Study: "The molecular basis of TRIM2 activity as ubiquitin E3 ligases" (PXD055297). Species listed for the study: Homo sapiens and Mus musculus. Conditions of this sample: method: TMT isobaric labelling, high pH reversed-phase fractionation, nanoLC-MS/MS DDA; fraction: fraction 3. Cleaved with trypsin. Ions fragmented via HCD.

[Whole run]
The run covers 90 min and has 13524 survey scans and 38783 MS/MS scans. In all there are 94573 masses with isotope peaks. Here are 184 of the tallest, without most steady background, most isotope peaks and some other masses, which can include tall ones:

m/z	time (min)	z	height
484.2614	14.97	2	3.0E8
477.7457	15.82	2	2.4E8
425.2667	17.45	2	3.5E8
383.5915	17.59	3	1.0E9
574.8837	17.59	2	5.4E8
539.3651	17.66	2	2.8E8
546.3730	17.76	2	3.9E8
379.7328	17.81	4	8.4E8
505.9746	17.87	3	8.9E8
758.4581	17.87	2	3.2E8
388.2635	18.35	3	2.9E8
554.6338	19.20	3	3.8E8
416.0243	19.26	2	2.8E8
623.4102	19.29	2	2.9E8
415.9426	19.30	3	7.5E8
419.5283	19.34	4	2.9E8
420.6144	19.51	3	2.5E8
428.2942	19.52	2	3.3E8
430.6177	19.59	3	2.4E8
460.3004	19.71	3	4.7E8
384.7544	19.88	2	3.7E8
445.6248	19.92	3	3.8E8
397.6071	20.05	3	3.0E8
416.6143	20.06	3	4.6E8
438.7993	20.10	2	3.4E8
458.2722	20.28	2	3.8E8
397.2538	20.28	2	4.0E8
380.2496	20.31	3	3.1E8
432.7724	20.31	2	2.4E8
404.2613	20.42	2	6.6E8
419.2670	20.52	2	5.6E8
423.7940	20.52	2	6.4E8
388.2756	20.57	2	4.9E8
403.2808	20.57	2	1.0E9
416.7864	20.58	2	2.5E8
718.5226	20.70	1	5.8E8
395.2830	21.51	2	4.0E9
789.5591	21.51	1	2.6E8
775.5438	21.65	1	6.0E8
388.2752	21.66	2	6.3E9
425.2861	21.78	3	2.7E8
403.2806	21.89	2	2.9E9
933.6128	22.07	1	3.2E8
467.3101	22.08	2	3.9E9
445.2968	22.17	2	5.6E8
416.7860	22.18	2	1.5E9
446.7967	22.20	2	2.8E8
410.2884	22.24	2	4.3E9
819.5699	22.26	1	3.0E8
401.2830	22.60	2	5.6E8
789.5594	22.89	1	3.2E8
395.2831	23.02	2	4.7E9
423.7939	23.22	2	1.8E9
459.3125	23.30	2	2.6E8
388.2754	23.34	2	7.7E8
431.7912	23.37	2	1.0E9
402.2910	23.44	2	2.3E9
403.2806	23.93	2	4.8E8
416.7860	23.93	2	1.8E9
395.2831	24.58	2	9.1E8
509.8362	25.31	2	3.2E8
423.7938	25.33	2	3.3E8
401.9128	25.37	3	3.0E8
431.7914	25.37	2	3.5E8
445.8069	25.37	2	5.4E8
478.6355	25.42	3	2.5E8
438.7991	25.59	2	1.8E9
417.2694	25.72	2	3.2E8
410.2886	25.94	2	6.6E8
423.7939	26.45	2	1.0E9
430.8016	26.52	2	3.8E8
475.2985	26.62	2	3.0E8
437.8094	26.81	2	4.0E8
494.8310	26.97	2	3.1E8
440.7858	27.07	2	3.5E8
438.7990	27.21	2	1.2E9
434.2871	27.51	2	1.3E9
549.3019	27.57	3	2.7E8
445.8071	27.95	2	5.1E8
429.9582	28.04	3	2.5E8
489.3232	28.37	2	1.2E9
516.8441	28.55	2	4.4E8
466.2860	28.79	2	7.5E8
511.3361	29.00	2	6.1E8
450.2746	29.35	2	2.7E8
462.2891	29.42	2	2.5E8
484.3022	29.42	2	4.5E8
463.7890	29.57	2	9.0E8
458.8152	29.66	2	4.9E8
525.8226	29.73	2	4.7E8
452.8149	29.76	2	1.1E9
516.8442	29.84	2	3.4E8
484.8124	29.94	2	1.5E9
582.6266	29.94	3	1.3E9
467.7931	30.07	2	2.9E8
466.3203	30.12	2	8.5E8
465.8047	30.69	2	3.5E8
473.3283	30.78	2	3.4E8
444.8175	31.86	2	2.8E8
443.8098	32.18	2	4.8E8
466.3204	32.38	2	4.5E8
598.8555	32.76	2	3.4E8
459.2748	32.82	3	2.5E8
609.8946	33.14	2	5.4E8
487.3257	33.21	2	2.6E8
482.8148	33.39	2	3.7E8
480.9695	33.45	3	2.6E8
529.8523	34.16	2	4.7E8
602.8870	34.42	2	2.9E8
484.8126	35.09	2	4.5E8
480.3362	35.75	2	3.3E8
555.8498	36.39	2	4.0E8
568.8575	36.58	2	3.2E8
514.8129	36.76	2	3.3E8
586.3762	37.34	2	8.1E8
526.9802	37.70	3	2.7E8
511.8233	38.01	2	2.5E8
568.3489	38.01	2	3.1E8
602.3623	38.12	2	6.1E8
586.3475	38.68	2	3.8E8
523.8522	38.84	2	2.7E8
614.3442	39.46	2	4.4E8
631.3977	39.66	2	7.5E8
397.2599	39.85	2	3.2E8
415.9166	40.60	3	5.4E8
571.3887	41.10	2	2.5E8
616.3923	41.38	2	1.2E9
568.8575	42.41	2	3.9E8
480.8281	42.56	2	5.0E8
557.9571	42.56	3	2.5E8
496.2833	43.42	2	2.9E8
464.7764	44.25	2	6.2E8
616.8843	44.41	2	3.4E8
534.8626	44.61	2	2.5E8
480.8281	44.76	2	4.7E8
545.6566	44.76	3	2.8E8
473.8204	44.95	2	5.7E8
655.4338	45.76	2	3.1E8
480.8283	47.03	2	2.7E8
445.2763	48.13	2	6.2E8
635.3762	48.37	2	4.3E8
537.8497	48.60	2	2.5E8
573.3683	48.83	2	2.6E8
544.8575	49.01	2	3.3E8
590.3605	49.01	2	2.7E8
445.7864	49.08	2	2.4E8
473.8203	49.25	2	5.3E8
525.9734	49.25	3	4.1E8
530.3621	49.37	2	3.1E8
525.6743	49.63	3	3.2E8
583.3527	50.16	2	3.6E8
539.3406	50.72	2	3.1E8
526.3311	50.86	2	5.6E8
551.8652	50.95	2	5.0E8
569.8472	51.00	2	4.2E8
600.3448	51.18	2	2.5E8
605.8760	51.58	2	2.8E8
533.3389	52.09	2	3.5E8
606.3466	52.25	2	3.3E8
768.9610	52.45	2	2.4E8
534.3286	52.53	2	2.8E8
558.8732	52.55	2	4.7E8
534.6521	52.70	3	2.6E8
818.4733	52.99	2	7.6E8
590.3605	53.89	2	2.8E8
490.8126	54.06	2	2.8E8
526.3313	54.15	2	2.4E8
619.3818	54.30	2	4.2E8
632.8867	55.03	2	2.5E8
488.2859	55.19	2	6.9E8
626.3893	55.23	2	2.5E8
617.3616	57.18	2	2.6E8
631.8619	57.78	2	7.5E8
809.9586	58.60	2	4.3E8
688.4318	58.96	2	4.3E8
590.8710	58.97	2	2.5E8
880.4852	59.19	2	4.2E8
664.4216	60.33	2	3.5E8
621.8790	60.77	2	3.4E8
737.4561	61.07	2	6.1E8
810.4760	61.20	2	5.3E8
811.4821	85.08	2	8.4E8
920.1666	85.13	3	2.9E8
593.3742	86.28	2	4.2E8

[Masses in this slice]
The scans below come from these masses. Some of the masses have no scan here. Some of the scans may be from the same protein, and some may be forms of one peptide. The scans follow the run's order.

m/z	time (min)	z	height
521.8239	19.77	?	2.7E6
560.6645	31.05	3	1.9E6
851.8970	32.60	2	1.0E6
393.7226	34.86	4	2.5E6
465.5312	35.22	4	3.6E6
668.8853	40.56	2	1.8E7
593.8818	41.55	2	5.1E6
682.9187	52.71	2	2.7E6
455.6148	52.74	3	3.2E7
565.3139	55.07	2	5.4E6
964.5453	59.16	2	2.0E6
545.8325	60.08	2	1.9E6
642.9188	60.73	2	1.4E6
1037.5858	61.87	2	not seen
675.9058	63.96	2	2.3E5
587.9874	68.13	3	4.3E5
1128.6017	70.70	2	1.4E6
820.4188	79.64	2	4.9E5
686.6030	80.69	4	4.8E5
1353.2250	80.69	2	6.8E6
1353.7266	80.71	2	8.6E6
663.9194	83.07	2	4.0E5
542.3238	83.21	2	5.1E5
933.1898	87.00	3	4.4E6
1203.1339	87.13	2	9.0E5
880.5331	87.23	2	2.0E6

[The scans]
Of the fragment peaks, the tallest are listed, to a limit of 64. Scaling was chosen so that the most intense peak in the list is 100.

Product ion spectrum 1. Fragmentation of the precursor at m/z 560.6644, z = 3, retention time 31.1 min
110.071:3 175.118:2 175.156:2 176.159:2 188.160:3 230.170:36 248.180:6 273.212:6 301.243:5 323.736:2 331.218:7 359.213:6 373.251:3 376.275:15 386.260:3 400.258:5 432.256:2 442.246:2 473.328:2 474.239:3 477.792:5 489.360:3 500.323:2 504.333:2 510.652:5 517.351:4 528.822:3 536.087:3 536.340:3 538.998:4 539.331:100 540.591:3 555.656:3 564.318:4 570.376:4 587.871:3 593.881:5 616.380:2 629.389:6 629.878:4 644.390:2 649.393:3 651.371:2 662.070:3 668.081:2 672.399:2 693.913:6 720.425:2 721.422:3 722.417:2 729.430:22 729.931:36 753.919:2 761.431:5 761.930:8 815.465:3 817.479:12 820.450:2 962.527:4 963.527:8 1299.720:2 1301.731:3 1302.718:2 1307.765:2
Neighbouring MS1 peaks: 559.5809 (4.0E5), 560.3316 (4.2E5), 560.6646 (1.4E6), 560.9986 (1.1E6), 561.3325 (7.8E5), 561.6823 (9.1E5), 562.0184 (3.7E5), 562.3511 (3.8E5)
Match: [TMT6plex]-EM[Oxidation]K[TMT6plex]PAC[Carbamidomethyl]IK[TMT6plex], high, 90%
What each peak is: {"539.331": "prec-CH4SO+++", "230.170": "intact tag", "376.275": "y1", "817.479": "y5", "331.218": "a1", "359.213": "b1", "649.393": "y3", "489.360": "y2", "587.871": "y6++", "720.425": "y4", "442.246": "b2-CH4SO", "432.256": "b3++"}

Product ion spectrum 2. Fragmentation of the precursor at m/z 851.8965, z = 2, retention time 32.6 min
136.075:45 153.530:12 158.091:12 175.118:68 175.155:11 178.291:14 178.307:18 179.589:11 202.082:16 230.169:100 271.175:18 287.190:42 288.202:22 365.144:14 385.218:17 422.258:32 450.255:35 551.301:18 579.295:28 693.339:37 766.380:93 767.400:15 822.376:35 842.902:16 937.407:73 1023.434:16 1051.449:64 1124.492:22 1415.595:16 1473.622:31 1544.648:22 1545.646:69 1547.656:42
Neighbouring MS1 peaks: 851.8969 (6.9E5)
Match: [TMT6plex]-GYENEDNYSNIR, very high, 99%
What each peak is: {"230.169": "intact tag", "766.380": "y6", "937.407": "b6", "175.118": "y1", "1051.449": "b7", "136.075": "immonium Y", "287.190": "b1", "693.339": "b4", "822.376": "b5", "450.255": "b2", "422.258": "a2", "579.295": "b3", "1124.492": "y9", "288.202": "y2", "551.301": "a3", "271.175": "y2-NH3", "385.218": "y3-NH3", "202.082": "SN internal", "1415.595": "b10", "365.144": "NYS internal", "158.091": "y1-NH3"}

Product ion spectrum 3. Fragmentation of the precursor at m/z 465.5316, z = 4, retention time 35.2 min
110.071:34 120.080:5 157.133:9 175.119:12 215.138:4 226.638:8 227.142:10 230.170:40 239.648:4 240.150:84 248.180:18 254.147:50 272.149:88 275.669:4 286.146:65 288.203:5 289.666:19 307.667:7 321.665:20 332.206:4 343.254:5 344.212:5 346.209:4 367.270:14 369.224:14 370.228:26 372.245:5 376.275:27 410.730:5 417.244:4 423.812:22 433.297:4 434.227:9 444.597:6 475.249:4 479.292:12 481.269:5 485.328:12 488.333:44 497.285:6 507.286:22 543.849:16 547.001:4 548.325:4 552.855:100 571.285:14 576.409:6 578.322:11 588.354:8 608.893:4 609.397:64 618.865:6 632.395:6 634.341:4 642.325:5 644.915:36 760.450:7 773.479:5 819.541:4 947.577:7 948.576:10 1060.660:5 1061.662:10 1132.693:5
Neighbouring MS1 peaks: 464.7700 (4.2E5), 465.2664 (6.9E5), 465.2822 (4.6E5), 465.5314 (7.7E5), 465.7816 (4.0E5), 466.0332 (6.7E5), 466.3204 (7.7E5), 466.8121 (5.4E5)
Match: [TMT6plex]-M[Oxidation]GHALEEIK[TMT6plex]K[TMT6plex], very high, 99%
What each peak is: {"552.855": "y5++", "286.146": "b3++", "609.397": "y6++", "488.333": "y4++", "230.170": "intact tag", "644.915": "y7++", "110.071": "immonium H", "376.275": "y1", "370.228": "b2-CH4SO", "507.286": "b3-CH4SO", "423.812": "y3++", "321.665": "b4++", "543.849": "y5-H2O++", "571.285": "b3", "367.270": "y2++", "578.322": "b4-CH4SO", "434.227": "b2", "642.325": "b4"}

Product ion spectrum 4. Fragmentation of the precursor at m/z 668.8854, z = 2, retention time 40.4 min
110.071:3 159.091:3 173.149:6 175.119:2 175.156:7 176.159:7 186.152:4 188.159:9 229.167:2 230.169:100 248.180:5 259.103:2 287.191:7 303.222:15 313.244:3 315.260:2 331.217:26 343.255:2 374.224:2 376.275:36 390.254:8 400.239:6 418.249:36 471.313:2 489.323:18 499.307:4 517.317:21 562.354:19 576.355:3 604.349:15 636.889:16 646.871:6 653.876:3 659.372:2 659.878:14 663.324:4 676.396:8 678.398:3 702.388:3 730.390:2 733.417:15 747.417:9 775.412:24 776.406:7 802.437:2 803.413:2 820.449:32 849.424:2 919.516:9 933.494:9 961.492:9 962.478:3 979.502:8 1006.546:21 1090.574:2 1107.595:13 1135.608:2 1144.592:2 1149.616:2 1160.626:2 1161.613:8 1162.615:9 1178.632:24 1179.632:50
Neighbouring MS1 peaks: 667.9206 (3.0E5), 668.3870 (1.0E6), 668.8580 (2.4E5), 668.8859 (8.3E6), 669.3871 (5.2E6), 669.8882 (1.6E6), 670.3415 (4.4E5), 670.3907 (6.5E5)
Match: [TMT6plex]-TSVSGNWK[TMT6plex], very high, 99%
What each peak is: {"230.169": "intact tag", "376.275": "y1", "418.249": "b2", "820.449": "y5", "331.217": "b1", "775.412": "b6", "517.317": "b3", "1006.546": "y7", "562.354": "y2", "489.323": "a3", "733.417": "y4", "604.349": "b4", "303.222": "a1", "659.878": "prec-H2O++", "933.494": "a7", "961.492": "b7", "919.516": "y6", "747.417": "a6", "390.254": "a2", "676.396": "y3", "400.239": "b2-H2O", "499.307": "b3-H2O", "159.091": "immonium W", "576.355": "a4", "659.372": "y3-NH3", "802.437": "y5-H2O", "259.103": "SGN internal"}

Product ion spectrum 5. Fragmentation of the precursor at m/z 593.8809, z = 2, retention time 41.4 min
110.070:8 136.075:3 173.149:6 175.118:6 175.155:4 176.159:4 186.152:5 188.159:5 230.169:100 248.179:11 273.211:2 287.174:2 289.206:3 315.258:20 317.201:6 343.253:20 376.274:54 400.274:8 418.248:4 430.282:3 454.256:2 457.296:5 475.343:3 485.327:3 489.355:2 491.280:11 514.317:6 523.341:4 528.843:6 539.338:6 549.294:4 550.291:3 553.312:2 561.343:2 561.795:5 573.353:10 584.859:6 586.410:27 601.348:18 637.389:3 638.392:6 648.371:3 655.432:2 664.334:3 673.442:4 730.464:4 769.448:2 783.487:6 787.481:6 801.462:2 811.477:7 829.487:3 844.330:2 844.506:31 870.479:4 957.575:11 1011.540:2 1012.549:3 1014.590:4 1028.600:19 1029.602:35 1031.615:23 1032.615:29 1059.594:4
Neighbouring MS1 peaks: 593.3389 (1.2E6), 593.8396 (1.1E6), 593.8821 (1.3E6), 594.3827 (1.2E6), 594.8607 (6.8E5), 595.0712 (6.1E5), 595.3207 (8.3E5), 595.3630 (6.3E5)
Match: [TMT6plex]-IGGGSPIK[TMT6plex], very high, 99%
What each peak is: {"230.169": "intact tag", "376.274": "y1", "844.506": "y7", "586.410": "y3", "343.253": "b1", "315.258": "a1", "601.348": "b5", "573.353": "a5", "400.274": "b2", "811.477": "b7", "514.317": "b4", "787.481": "y6", "783.487": "a7", "457.296": "b3", "673.442": "y4", "730.464": "y5", "489.355": "y2", "655.432": "y4-H2O"}

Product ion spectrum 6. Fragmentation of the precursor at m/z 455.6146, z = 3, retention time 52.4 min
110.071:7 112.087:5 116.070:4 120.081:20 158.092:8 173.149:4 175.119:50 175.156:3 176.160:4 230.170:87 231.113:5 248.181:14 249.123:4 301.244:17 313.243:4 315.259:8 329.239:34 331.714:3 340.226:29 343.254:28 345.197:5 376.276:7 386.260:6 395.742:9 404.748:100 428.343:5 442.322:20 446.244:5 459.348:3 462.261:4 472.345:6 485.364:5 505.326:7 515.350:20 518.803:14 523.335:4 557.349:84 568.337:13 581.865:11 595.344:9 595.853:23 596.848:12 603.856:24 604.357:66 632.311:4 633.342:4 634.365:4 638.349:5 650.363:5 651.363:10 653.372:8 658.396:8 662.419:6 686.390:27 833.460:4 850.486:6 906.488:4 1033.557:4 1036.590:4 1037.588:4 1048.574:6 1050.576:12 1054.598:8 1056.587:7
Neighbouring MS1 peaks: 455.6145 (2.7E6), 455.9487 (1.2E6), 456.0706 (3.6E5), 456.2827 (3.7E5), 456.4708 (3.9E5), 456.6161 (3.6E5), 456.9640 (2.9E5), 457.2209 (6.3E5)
Match: [TMT6plex]-LVDEK[TMT6plex]FR, high, 95%
What each peak is: {"404.748": "y4++", "230.170": "intact tag", "557.349": "b3", "175.119": "y1", "340.226": "y3++", "343.254": "b1", "686.390": "b4", "120.081": "immonium F", "442.322": "b2", "395.742": "y4-H2O++", "315.259": "a1", "158.092": "y1-NH3", "658.396": "a4", "662.419": "y3-NH3", "112.087": "immonium R-NH3", "462.261": "y5++", "906.488": "y5-NH3", "331.714": "y3-NH3++"}

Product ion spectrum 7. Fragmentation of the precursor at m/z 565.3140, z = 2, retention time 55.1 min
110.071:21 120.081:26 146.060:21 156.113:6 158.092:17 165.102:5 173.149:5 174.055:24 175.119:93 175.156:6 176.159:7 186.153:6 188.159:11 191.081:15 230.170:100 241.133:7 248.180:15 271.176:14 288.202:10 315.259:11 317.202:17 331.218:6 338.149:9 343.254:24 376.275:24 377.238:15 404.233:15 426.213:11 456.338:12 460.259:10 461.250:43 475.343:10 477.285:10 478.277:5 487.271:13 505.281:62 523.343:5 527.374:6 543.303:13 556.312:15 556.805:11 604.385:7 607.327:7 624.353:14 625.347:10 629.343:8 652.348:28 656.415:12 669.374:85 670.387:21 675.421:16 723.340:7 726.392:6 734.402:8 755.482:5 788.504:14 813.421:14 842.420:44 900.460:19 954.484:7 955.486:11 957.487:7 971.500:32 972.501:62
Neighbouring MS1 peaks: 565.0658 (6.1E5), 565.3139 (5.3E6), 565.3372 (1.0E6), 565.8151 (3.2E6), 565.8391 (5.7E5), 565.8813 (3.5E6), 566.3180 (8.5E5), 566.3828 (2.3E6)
Match: [TMT6plex]-SSTFW[Trp->Kynurenin]LR, high, 90%
What each peak is: {"230.170": "intact tag", "175.119": "y1", "505.281": "b3", "842.420": "b5", "461.250": "y3-NH3", "652.348": "b4", "120.081": "immonium F", "317.202": "b1", "158.092": "y1-NH3", "556.312": "prec-H2O++", "404.233": "b2", "271.176": "y2-NH3", "624.353": "a4", "813.421": "y6", "487.271": "b3-H2O", "477.285": "a3", "625.347": "y4", "288.202": "y2", "726.392": "y5", "478.277": "y3"}

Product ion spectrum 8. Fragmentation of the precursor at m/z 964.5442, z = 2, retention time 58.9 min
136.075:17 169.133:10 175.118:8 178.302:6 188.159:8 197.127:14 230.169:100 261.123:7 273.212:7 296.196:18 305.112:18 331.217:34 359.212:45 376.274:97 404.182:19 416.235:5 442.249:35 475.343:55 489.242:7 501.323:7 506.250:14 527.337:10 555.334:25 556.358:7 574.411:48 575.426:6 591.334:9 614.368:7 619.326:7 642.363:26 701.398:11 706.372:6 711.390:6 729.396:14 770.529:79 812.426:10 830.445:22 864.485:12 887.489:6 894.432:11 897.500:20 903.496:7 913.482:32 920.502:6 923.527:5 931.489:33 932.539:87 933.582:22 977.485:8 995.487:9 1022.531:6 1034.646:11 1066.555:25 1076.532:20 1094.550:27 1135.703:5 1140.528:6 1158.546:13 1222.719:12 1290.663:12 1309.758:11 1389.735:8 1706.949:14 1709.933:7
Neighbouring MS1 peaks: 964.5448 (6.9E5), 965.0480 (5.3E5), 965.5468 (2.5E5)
Match: [TMT6plex]-EM[Oxidation]LSSTTYPVVVK[TMT6plex], very high, 99%
What each peak is: {"230.169": "intact tag", "376.274": "y1", "932.539": "prec-CH4SO++", "770.529": "y5", "475.343": "y2", "574.411": "y3", "359.212": "b1", "442.249": "b2-CH4SO", "331.217": "a1", "931.489": "b7-CH4SO", "1094.550": "b8-CH4SO", "642.363": "b4-CH4SO", "555.334": "b3-CH4SO", "933.582": "y6", "830.445": "b6-CH4SO", "296.196": "PVV internal", "136.075": "immonium Y", "197.127": "PV internal", "729.396": "b5-CH4SO", "506.250": "b2", "1158.546": "b8", "1222.719": "y9", "1034.646": "y7", "894.432": "b6", "1309.758": "y10", "169.133": "PV-CO internal", "995.487": "b7", "591.334": "a3", "1389.735": "b11-CH4SO", "977.485": "b7-H2O", "261.123": "YP internal", "619.326": "b3", "1140.528": "b8-H2O", "706.372": "b4", "1135.703": "y8"}

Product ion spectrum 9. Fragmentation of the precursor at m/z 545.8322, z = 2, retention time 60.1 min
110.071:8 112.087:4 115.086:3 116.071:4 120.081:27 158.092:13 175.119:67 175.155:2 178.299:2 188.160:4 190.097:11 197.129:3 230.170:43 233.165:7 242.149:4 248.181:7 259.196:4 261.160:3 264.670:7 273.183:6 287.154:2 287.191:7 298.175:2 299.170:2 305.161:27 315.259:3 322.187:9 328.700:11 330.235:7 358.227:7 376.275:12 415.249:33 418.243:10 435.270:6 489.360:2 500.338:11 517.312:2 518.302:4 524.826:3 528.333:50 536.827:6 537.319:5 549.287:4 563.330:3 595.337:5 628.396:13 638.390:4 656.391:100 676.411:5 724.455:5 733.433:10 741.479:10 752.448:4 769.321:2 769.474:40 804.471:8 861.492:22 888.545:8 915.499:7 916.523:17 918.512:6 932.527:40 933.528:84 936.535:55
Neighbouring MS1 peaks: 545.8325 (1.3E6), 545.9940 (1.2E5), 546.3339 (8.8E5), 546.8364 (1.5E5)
Match: [TMT6plex]-GAGLQLFR, very high, 99%
What each peak is: {"656.391": "b5", "175.119": "y1", "528.333": "b4", "230.170": "intact tag", "769.474": "b6", "415.249": "b3", "120.081": "immonium F", "305.161": "y2-NH3", "628.396": "a5", "158.092": "y1-NH3", "500.338": "a4", "418.243": "y3-NH3", "741.479": "a6", "733.433": "y6", "322.187": "y2", "804.471": "y7", "287.191": "b1", "358.227": "b2", "233.165": "LF-CO internal", "330.235": "a2", "536.827": "prec-H2O++", "435.270": "y3", "537.319": "prec-NH3++", "676.411": "y5", "259.196": "a1", "242.149": "LQ internal", "112.087": "immonium R-NH3", "752.448": "b6-NH3", "563.330": "y4", "261.160": "LF internal", "299.170": "GLQ internal"}

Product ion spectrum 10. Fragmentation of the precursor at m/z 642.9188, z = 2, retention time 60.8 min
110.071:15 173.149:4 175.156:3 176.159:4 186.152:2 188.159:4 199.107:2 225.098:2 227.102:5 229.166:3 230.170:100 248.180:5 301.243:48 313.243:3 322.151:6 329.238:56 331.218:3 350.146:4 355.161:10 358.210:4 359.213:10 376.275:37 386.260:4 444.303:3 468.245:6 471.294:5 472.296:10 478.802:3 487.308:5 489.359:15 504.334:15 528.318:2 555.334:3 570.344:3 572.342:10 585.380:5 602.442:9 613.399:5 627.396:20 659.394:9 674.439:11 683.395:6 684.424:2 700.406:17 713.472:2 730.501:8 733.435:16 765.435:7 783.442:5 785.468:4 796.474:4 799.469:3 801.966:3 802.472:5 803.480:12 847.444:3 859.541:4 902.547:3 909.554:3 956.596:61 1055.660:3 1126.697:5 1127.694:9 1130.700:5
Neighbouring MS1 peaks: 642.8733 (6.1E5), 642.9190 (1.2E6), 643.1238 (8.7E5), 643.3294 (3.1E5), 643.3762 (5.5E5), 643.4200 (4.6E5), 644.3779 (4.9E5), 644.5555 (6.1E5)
Match: [TMT6plex]-VPEQLLK[TMT6plex], very high, 99%
What each peak is: {"230.170": "intact tag", "956.596": "y6", "329.238": "b1", "301.243": "a1", "376.275": "y1", "489.359": "y2", "355.161": "PEQ internal", "602.442": "y3", "730.501": "y4", "468.245": "PEQL internal", "683.395": "b4", "859.541": "y5", "796.474": "b5", "555.334": "b3", "478.802": "y6++", "909.554": "b6", "713.472": "y4-NH3"}
Apparently also in the isolation window: [TMT6plex]-EIIDM[Oxidation]IK[TMT6plex]PDHVEGIQK[TMT6plex], 4+, precursor 642.87. Ions: b2 472.296, y2 504.334, b3 585.380, y4 674.439, b4 700.406, y5 803.480, b5 847.444, y6 902.547

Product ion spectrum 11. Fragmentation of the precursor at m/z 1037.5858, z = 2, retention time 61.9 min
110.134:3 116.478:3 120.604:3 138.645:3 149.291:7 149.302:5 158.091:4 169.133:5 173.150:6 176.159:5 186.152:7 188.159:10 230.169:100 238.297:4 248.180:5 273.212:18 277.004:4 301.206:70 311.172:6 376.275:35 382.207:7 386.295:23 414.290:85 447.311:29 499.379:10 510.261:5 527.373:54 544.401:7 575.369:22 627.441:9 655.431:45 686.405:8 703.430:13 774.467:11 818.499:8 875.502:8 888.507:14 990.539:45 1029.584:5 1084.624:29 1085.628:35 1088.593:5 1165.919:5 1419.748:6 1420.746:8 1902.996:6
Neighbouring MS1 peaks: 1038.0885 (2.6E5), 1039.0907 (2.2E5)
Match: [TMT6plex]-ALLQYGDPVNAQQAK[TMT6plex], very high, 99%
What each peak is: {"230.169": "intact tag", "414.290": "b2", "301.206": "b1", "527.373": "b3", "990.539": "b7", "655.431": "b4", "376.275": "y1", "1085.628": "y8 isotope", "1084.624": "y8", "447.311": "y2", "386.295": "a2", "575.369": "y3", "273.212": "a1", "888.507": "y6", "703.430": "y4", "774.467": "y5", "499.379": "a3", "627.441": "a4", "686.405": "y4-NH3", "1420.746": "y11 isotope", "818.499": "b5", "382.207": "PVNA internal", "311.172": "PVN internal", "1419.748": "y11", "510.261": "PVNAQ internal"}

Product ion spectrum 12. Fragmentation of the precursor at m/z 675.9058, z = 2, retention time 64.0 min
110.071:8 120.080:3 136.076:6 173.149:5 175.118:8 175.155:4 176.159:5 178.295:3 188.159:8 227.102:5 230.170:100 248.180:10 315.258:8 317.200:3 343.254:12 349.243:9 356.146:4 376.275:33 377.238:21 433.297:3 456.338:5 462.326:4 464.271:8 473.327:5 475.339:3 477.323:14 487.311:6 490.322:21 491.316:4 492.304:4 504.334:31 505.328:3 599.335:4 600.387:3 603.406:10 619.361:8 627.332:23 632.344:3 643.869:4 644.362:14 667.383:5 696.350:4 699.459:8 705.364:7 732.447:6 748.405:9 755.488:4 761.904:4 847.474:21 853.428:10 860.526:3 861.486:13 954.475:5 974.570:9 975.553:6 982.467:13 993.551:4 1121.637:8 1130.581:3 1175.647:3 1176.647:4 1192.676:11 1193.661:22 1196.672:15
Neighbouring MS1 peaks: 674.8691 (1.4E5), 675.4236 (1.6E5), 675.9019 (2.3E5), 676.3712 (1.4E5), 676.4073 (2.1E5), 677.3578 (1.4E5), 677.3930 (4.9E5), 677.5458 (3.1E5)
Match: [TMT6plex]-FLLEDQK[TMT6plex], very high, 99%
What each peak is: {"230.170": "intact tag", "376.275": "y1", "504.334": "y2", "490.322": "b2", "377.238": "b1", "847.474": "b5", "861.486": "y5", "603.406": "b3", "349.243": "a1", "748.405": "y4", "974.570": "y6", "619.361": "y3", "487.311": "y2-NH3", "732.447": "b4", "462.326": "a2", "120.080": "immonium F"}

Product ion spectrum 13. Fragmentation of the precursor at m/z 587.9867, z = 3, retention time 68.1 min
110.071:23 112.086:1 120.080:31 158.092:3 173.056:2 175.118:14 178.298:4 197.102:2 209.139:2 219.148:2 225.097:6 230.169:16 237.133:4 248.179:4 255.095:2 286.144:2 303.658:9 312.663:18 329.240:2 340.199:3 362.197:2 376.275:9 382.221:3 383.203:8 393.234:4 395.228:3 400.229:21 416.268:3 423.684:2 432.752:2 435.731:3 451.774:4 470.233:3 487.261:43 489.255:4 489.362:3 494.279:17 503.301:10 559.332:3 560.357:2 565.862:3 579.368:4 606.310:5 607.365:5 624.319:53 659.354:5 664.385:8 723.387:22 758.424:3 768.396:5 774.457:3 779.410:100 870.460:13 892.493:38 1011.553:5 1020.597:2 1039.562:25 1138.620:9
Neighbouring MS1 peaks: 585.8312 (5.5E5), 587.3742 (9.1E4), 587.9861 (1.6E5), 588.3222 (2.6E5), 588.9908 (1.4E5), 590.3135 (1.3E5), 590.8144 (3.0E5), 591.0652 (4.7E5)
Match: [TMT6plex]-YTIGDIFVHSPQR, very high, 99%
What each peak is: {"779.410": "b5", "624.319": "y5", "487.261": "y4", "892.493": "b6", "120.080": "immonium F", "1039.562": "b7", "110.071": "immonium H", "723.387": "y6", "400.229": "y3", "312.663": "y5++", "494.279": "b2", "230.169": "intact tag", "175.118": "y1", "870.460": "y7", "1138.620": "b8", "303.658": "y5-H2O++", "383.203": "y3-NH3", "664.385": "b4", "225.097": "HS internal", "606.310": "y5-H2O", "607.365": "b3", "237.133": "VH internal", "579.368": "a3", "393.234": "b1", "470.233": "y4-NH3", "435.731": "y7++", "158.092": "y1-NH3", "382.221": "y3-H2O", "173.056": "GD internal", "362.197": "y6++", "197.102": "HS-CO internal", "209.139": "VH-CO internal", "112.086": "immonium R-NH3"}

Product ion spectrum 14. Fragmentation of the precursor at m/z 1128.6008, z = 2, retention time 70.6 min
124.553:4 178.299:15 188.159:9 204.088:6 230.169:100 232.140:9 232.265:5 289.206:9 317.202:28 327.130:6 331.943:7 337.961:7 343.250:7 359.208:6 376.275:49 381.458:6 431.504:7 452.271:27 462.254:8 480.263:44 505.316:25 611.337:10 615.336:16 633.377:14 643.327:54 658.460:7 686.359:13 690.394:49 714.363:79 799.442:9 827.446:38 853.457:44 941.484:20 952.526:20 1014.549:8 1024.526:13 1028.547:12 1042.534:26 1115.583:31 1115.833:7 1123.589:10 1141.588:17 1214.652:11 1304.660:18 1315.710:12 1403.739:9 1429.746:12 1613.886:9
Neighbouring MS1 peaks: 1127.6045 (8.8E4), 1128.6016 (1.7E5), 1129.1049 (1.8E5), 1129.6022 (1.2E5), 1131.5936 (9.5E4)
Match: [TMT6plex]-SYYAINTVYVYGQEK[TMT6plex], very high, 99%
What each peak is: {"230.169": "intact tag", "714.363": "b4", "643.327": "b3", "376.275": "y1", "690.394": "y4", "853.457": "y5", "480.263": "b2", "827.446": "b5", "1115.583": "y7", "317.202": "b1", "452.271": "a2", "1042.534": "b7", "505.316": "y2", "952.526": "y6", "941.484": "b6", "1304.660": "b9", "1141.588": "b8", "615.336": "a3", "633.377": "y3", "1024.526": "b7-H2O", "1315.710": "y9", "1429.746": "y10", "1214.652": "y8", "1123.589": "b8-H2O", "1403.739": "b10", "1613.886": "y12", "289.206": "a1", "462.254": "b2-H2O", "327.130": "YY internal"}

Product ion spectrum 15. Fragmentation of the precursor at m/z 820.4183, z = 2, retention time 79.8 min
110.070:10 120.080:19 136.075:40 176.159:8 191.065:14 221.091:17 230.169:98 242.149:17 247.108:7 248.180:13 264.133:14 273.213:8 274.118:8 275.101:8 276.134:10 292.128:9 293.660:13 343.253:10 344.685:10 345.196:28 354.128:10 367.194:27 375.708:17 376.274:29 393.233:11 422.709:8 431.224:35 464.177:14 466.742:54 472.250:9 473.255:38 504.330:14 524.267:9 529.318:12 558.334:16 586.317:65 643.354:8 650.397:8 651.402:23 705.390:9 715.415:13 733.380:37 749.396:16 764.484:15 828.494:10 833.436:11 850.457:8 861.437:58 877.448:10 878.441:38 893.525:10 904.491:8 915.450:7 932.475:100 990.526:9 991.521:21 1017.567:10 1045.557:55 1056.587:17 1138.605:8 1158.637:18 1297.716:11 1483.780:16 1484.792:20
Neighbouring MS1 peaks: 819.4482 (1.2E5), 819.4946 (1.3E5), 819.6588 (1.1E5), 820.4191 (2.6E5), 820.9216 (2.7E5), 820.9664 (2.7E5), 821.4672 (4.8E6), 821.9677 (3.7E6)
Match: [TMT6plex]-NNQFQALLQYGD, very high, 99%
What each peak is: {"932.475": "b6", "230.169": "intact tag", "586.317": "b3", "861.437": "b5", "1045.557": "b7", "136.075": "immonium Y", "733.380": "b4", "120.080": "immonium F", "1158.637": "b8", "464.177": "y4-H2O", "191.065": "y2", "1017.567": "a7", "354.128": "y3", "705.390": "a4", "915.450": "b6-NH3"}

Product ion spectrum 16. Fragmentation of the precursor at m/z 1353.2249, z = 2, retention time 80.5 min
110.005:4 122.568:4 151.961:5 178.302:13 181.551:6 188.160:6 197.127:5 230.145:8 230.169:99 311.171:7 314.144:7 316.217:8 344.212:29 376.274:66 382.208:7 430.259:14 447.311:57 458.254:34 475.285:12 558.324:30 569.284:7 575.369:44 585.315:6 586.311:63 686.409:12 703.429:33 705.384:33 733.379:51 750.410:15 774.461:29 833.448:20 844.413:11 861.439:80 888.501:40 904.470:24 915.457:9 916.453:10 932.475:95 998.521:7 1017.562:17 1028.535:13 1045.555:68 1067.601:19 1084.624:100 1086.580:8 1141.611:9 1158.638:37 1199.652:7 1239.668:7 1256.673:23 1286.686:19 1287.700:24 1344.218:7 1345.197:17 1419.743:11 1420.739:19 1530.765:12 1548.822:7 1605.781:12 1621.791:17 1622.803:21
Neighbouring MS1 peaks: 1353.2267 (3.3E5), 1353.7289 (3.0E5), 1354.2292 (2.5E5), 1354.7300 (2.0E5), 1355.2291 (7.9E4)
Relative to scan 11, this peptide measures about 631.28 Da heavier. The peaks in common include scan 11's y1, y2, y3, y4, y5, y6, y8 and y11. Shifted by that mass: scan 11's b1 to 932.475 (b6 here), b2 to 1045.555 (b7 here), b3 to 1158.638 (b8 here), b4 to 1286.686 (b9 here).
Match: [TMT6plex]-NNQFQALLQYGDPVNAQQAK[TMT6plex], very high, 99%
What each peak is: {"1084.624": "y8", "230.169": "intact tag", "932.475": "b6", "861.439": "b5", "1045.555": "b7", "376.274": "y1", "586.311": "b3", "447.311": "y2", "733.379": "b4", "575.369": "y3", "888.501": "y6", "1158.638": "b8", "458.254": "b2", "703.429": "y4", "705.384": "a4", "558.324": "a3", "344.212": "b1", "774.461": "y5", "1287.700": "b9 isotope", "1256.673": "y10", "833.448": "a5", "1067.601": "y8-NH3", "1286.686": "b9", "1420.739": "y11 isotope", "1017.562": "a7", "430.259": "a2", "1028.535": "b7-NH3", "1530.765": "y12-NH3", "844.413": "b5-NH3", "1419.743": "y11", "916.453": "b6-NH3 isotope", "915.457": "b6-NH3", "1141.611": "b8-NH3", "316.217": "a1", "382.208": "PVNA internal", "1199.652": "y9", "569.284": "b3-NH3", "314.144": "NAQ internal", "311.171": "PVN internal", "1344.218": "prec-H2O++", "197.127": "PV internal"}

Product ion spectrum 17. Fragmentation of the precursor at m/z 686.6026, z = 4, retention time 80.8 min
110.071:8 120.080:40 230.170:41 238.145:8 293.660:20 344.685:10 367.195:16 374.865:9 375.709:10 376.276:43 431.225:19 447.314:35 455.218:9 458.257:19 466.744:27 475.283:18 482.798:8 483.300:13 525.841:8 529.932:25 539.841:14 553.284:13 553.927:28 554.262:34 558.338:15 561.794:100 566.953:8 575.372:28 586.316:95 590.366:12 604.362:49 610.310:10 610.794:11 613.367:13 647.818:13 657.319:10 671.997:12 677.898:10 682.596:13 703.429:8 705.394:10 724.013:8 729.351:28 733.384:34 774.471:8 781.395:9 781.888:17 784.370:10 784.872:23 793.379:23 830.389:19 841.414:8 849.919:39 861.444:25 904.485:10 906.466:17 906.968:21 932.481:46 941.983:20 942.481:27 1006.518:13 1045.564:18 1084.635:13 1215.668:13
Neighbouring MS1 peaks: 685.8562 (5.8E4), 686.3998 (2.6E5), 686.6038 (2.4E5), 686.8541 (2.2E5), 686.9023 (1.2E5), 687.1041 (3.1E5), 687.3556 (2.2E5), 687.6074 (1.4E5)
Compared with scan 16, this peptide measures about 37.95 Da heavier. Shared peaks include scan 16's b6, b7, y1, y2, y3, y4, y5 and y8.
Match: [TMT6plex]-NNQFQALLQYGDPVNAQQAK[TMT6plex] plus a calcium ion in place of two protons (+37.947 Da), site not determined, high, 90%
What each peak is: {"586.316": "b3", "932.481": "b6", "376.276": "y1", "230.170": "intact tag", "120.080": "immonium F", "849.919": "y13++", "447.314": "y2", "733.384": "b4", "575.372": "y3", "729.351": "y11++", "942.481": "y15++ isotope", "861.444": "b5", "793.379": "y12++", "784.872": "y12-NH3++", "906.968": "y14++ isotope", "941.983": "y15++", "458.257": "b2", "1045.564": "b7", "906.466": "y14++", "1084.635": "y8", "647.818": "y10++", "610.794": "y9-NH3++", "784.370": "y12-H2O++", "904.485": "a6", "705.394": "a4", "774.471": "y5", "703.429": "y4", "841.414": "y13-NH3++"}

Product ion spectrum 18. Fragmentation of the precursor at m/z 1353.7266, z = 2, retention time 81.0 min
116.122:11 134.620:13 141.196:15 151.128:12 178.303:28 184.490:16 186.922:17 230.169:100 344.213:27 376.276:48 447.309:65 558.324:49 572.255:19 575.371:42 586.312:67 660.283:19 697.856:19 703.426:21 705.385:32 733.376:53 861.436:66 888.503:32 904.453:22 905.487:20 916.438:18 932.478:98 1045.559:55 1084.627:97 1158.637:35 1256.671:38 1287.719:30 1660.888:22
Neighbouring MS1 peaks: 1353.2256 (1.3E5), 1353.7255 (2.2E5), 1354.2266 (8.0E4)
Match: [TMT6plex]-NNQFQALLQYGDPVNAQQAK[TMT6plex] at M+1, very high, 99%
What each peak is: {"230.169": "intact tag", "932.478": "b6", "1084.627": "y8", "586.312": "b3", "861.436": "b5", "447.309": "y2", "1045.559": "b7", "733.376": "b4", "558.324": "a3", "376.276": "y1", "575.371": "y3", "1256.671": "y10", "1158.637": "b8", "888.503": "y6", "705.385": "a4", "344.213": "b1", "1660.888": "y13", "703.426": "y4"}

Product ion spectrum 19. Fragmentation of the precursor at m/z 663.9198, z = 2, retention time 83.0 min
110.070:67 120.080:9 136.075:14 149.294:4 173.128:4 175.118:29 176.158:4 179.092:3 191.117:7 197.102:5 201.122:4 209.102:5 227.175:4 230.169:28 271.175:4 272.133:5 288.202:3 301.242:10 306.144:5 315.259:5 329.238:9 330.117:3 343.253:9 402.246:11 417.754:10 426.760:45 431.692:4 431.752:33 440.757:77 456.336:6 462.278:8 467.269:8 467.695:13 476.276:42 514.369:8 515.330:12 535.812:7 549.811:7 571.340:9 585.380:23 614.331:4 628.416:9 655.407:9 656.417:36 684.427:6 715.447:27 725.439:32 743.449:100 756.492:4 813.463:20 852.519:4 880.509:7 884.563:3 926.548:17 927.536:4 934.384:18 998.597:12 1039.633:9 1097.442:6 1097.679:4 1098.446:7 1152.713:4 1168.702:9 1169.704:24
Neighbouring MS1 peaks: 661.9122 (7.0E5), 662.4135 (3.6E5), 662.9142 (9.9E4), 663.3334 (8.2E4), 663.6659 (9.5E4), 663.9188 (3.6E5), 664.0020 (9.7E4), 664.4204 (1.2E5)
Match: [TMT6plex]-VNQLELILR, very high, 99%
What each peak is: {"175.118": "y1", "230.169": "intact tag", "813.463": "b5", "926.548": "b6", "998.597": "y8", "301.242": "a1", "655.407": "prec-NH3++", "571.340": "b3", "1039.633": "b7", "329.238": "b1", "514.369": "y4", "684.427": "b4", "271.175": "y2-NH3", "756.492": "y6", "1152.713": "b8", "884.563": "y7", "288.202": "y2"}

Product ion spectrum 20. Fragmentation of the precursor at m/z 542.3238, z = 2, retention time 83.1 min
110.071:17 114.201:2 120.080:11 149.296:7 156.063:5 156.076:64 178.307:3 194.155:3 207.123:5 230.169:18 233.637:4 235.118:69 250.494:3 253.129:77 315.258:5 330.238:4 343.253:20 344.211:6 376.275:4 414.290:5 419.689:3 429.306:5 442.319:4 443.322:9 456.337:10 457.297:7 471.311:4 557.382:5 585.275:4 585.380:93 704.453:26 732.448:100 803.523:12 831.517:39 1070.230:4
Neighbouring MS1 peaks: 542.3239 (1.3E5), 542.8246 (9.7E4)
Match: [TMT6plex]-LLEFVPH, very high, 99%
What each peak is: {"732.448": "b4", "585.380": "b3", "253.129": "y2", "235.118": "y2-H2O", "156.076": "y1", "831.517": "b5", "704.453": "a4", "343.253": "b1", "230.169": "intact tag", "110.071": "immonium H", "803.523": "a5", "120.080": "immonium F", "456.337": "b2", "557.382": "a3", "315.258": "a1"}

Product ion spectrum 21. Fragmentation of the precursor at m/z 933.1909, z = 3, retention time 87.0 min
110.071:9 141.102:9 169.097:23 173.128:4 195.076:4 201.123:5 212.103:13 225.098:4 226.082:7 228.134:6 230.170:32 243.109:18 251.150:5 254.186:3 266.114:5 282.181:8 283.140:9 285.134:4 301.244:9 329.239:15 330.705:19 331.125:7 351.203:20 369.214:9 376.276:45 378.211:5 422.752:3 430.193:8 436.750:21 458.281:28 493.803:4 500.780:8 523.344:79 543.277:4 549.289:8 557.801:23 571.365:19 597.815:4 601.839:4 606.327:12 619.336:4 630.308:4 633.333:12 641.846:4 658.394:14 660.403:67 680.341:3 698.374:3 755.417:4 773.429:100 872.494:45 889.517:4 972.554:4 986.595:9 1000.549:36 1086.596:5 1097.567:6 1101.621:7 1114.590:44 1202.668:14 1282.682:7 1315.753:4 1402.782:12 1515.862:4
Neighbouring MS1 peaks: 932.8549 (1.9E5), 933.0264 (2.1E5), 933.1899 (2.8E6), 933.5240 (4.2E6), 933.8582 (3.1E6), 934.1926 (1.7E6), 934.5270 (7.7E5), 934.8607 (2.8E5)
Match: [TMT6plex]-VELSDVQNPAISITDNVLHFK[TMT6plex], very high, 99%
What each peak is: {"773.429": "b5", "523.344": "y2", "660.403": "y3", "376.276": "y1", "872.494": "b6", "1114.590": "b8", "1000.549": "b7", "230.170": "intact tag", "458.281": "b2", "169.097": "PA internal", "330.705": "y3++", "571.365": "b3", "243.109": "QN internal", "329.239": "b1", "658.394": "b4", "1202.668": "y8", "212.103": "NP internal", "1402.782": "y10", "283.140": "NPA internal", "141.102": "PA-CO internal", "110.071": "immonium H", "986.595": "y6", "369.214": "PAIS internal", "301.244": "a1", "430.193": "SDVQ internal", "282.181": "PAI internal", "331.125": "TDN internal", "1101.621": "y7", "1282.682": "b10", "1097.567": "b8-NH3", "228.134": "VQ internal", "201.123": "LS internal", "1086.596": "a8", "251.150": "LH internal", "285.134": "HF internal", "493.803": "y6++", "1515.862": "y11", "601.839": "y8++", "972.554": "a7", "173.128": "LS-CO internal", "755.417": "b5-H2O", "1315.753": "y9"}

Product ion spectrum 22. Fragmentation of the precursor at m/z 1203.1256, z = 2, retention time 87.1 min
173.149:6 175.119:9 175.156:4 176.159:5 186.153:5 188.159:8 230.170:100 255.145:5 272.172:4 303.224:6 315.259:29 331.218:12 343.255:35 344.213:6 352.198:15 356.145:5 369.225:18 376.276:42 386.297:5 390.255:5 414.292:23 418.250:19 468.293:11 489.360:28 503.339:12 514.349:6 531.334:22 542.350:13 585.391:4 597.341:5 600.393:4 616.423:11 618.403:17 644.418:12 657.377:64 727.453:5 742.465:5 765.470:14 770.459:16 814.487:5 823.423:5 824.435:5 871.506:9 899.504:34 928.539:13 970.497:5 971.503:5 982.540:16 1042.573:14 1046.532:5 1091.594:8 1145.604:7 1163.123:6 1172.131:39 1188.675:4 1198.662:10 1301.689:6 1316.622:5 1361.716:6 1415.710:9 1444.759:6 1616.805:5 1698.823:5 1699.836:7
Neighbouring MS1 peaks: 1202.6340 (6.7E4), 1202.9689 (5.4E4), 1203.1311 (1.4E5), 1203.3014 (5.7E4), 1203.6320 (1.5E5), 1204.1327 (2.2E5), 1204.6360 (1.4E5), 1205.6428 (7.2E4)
Match: [TMT6plex]-TSLIM[Oxidation]SLVSEEFPEEVPPR, very high, 99%
What each peak is: {"230.170": "intact tag", "531.334": "b3", "418.250": "b2", "369.225": "y3", "352.198": "y3-NH3", "644.418": "b4", "503.339": "a3", "331.218": "b1", "616.423": "a4", "468.293": "y4", "175.119": "y1", "303.224": "a1", "255.145": "y2-NH3", "390.255": "a2", "971.503": "y8 isotope", "814.487": "b6-CH4SO", "727.453": "b5-CH4SO", "970.497": "y8", "597.341": "y5", "272.172": "y2"}

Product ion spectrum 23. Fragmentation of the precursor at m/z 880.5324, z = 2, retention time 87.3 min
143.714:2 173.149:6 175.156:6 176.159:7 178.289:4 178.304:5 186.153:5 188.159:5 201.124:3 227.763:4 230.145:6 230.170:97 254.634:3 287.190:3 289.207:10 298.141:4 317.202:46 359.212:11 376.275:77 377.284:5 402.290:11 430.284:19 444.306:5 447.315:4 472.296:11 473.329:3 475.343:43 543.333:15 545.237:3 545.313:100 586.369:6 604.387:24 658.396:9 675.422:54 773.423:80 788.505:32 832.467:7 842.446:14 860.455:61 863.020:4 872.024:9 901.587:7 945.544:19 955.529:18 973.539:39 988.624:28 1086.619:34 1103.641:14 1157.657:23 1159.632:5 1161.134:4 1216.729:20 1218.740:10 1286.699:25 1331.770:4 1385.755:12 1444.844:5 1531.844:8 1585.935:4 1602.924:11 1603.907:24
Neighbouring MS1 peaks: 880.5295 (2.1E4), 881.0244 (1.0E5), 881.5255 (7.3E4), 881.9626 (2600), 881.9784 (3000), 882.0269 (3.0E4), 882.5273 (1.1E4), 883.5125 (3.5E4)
Match: [TMT6plex]-SLNLDSIIAEVK[TMT6plex], very high, 99%
What each peak is: {"230.170": "intact tag", "376.275": "y1", "675.422": "y4", "317.202": "b1", "475.343": "y2", "1086.619": "y8-NH3", "788.505": "y5", "988.624": "y7", "604.387": "y3", "1216.729": "y9", "430.284": "b2", "955.529": "b7-NH3", "1103.641": "y8", "842.446": "b6-NH3", "402.290": "a2", "289.207": "a1", "658.396": "y4-NH3", "872.024": "prec-NH3++", "901.587": "y6", "586.369": "y3-H2O", "201.124": "SI internal"}

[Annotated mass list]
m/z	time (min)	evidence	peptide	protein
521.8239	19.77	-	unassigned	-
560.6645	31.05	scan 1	[TMT6plex]-EM[Oxidation]K[TMT6plex]PAC[Carbamidomethyl]IK[TMT6plex]	Rhot1
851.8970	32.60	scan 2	[TMT6plex]-GYENEDNYSNIR	MTMR6
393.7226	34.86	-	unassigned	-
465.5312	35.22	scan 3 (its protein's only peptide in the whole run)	[TMT6plex]-M[Oxidation]GHALEEIK[TMT6plex]K[TMT6plex]	Khdrbs3 (rests on one peptide)
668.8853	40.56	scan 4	[TMT6plex]-TSVSGNWK[TMT6plex]	Syn1
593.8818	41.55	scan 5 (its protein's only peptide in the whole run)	[TMT6plex]-IGGGSPIK[TMT6plex]	Fech (rests on one peptide)
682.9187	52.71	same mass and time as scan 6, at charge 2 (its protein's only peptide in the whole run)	[TMT6plex]-LVDEK[TMT6plex]FR	Mns1 (rests on one peptide)
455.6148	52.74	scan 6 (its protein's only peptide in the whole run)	[TMT6plex]-LVDEK[TMT6plex]FR	Mns1 (rests on one peptide)
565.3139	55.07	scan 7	[TMT6plex]-SSTFW[Trp->Kynurenin]LR	Rhot1
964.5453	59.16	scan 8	[TMT6plex]-EM[Oxidation]LSSTTYPVVVK[TMT6plex]	Syn1
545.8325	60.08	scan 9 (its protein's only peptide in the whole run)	[TMT6plex]-GAGLQLFR	B4galt7 (rests on one peptide)
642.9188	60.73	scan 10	[TMT6plex]-VPEQLLK[TMT6plex]	Sipa1l2
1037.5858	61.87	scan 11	[TMT6plex]-ALLQYGDPVNAQQAK[TMT6plex]	Ptbp2
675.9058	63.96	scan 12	[TMT6plex]-FLLEDQK[TMT6plex]	MTMR6 (or a close relative)
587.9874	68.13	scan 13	[TMT6plex]-YTIGDIFVHSPQR	Sipa1l2
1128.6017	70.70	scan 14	[TMT6plex]-SYYAINTVYVYGQEK[TMT6plex]	Rhot1
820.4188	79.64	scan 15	[TMT6plex]-NNQFQALLQYGD	Ptbp2
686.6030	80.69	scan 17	[TMT6plex]-NNQFQALLQYGDPVNAQQAK[TMT6plex] with a calcium ion in place of two protons (+37.947 Da) (unlocalised)	Ptbp2
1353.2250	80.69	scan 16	[TMT6plex]-NNQFQALLQYGDPVNAQQAK[TMT6plex]	Ptbp2
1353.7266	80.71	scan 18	[TMT6plex]-NNQFQALLQYGDPVNAQQAK[TMT6plex] at M+1	Ptbp2
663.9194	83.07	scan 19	[TMT6plex]-VNQLELILR	Sipa1l2
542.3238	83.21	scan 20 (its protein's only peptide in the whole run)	[TMT6plex]-LLEFVPH	Cog2 (rests on one peptide)
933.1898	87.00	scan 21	[TMT6plex]-VELSDVQNPAISITDNVLHFK[TMT6plex]	Hacd3
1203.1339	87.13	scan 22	[TMT6plex]-TSLIM[Oxidation]SLVSEEFPEEVPPR	Rhot1
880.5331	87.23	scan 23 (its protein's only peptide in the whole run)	[TMT6plex]-SLNLDSIIAEVK[TMT6plex]	Krt90 (or a close relative) (rests on one peptide)

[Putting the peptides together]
- Scans 1, 7, 14 and 22: 4 peptides of Mitochondrial Rho GTPase 1 (Rhot1, Q8BG51). These scans cover residues 31-49, 193-200, 468-482 and 602-608 of its 631 residues.
- Scans 2 and 12: 2 peptides of Phosphatidylinositol-3,5-bisphosphate 3-phosphatase MTMR6 (MTMR6, Q9Y217, Homo sapiens). These scans cover residues 254-265 and 460-466 of its 621 residues. 1 of the peptides could also come from a close relative.
- Scans 4 and 8: 2 peptides of Synapsin-1 (Syn1, O88935). These scans cover residues 257-269 and 329-336 of its 706 residues.
- Scans 10, 13 and 19: 3 peptides of Signal-induced proliferation-associated 1-like protein 2 (Sipa1l2, Q80TE4). These scans cover residues 140-152, 592-598 and 1658-1666 of its 1722 residues.
- Scans 11, 15, 16, 17 and 18: 3 peptides of Polypyrimidine tract-binding protein 2 (Ptbp2, Q91Z31). These scans cover residues 216-235 of its 531 residues.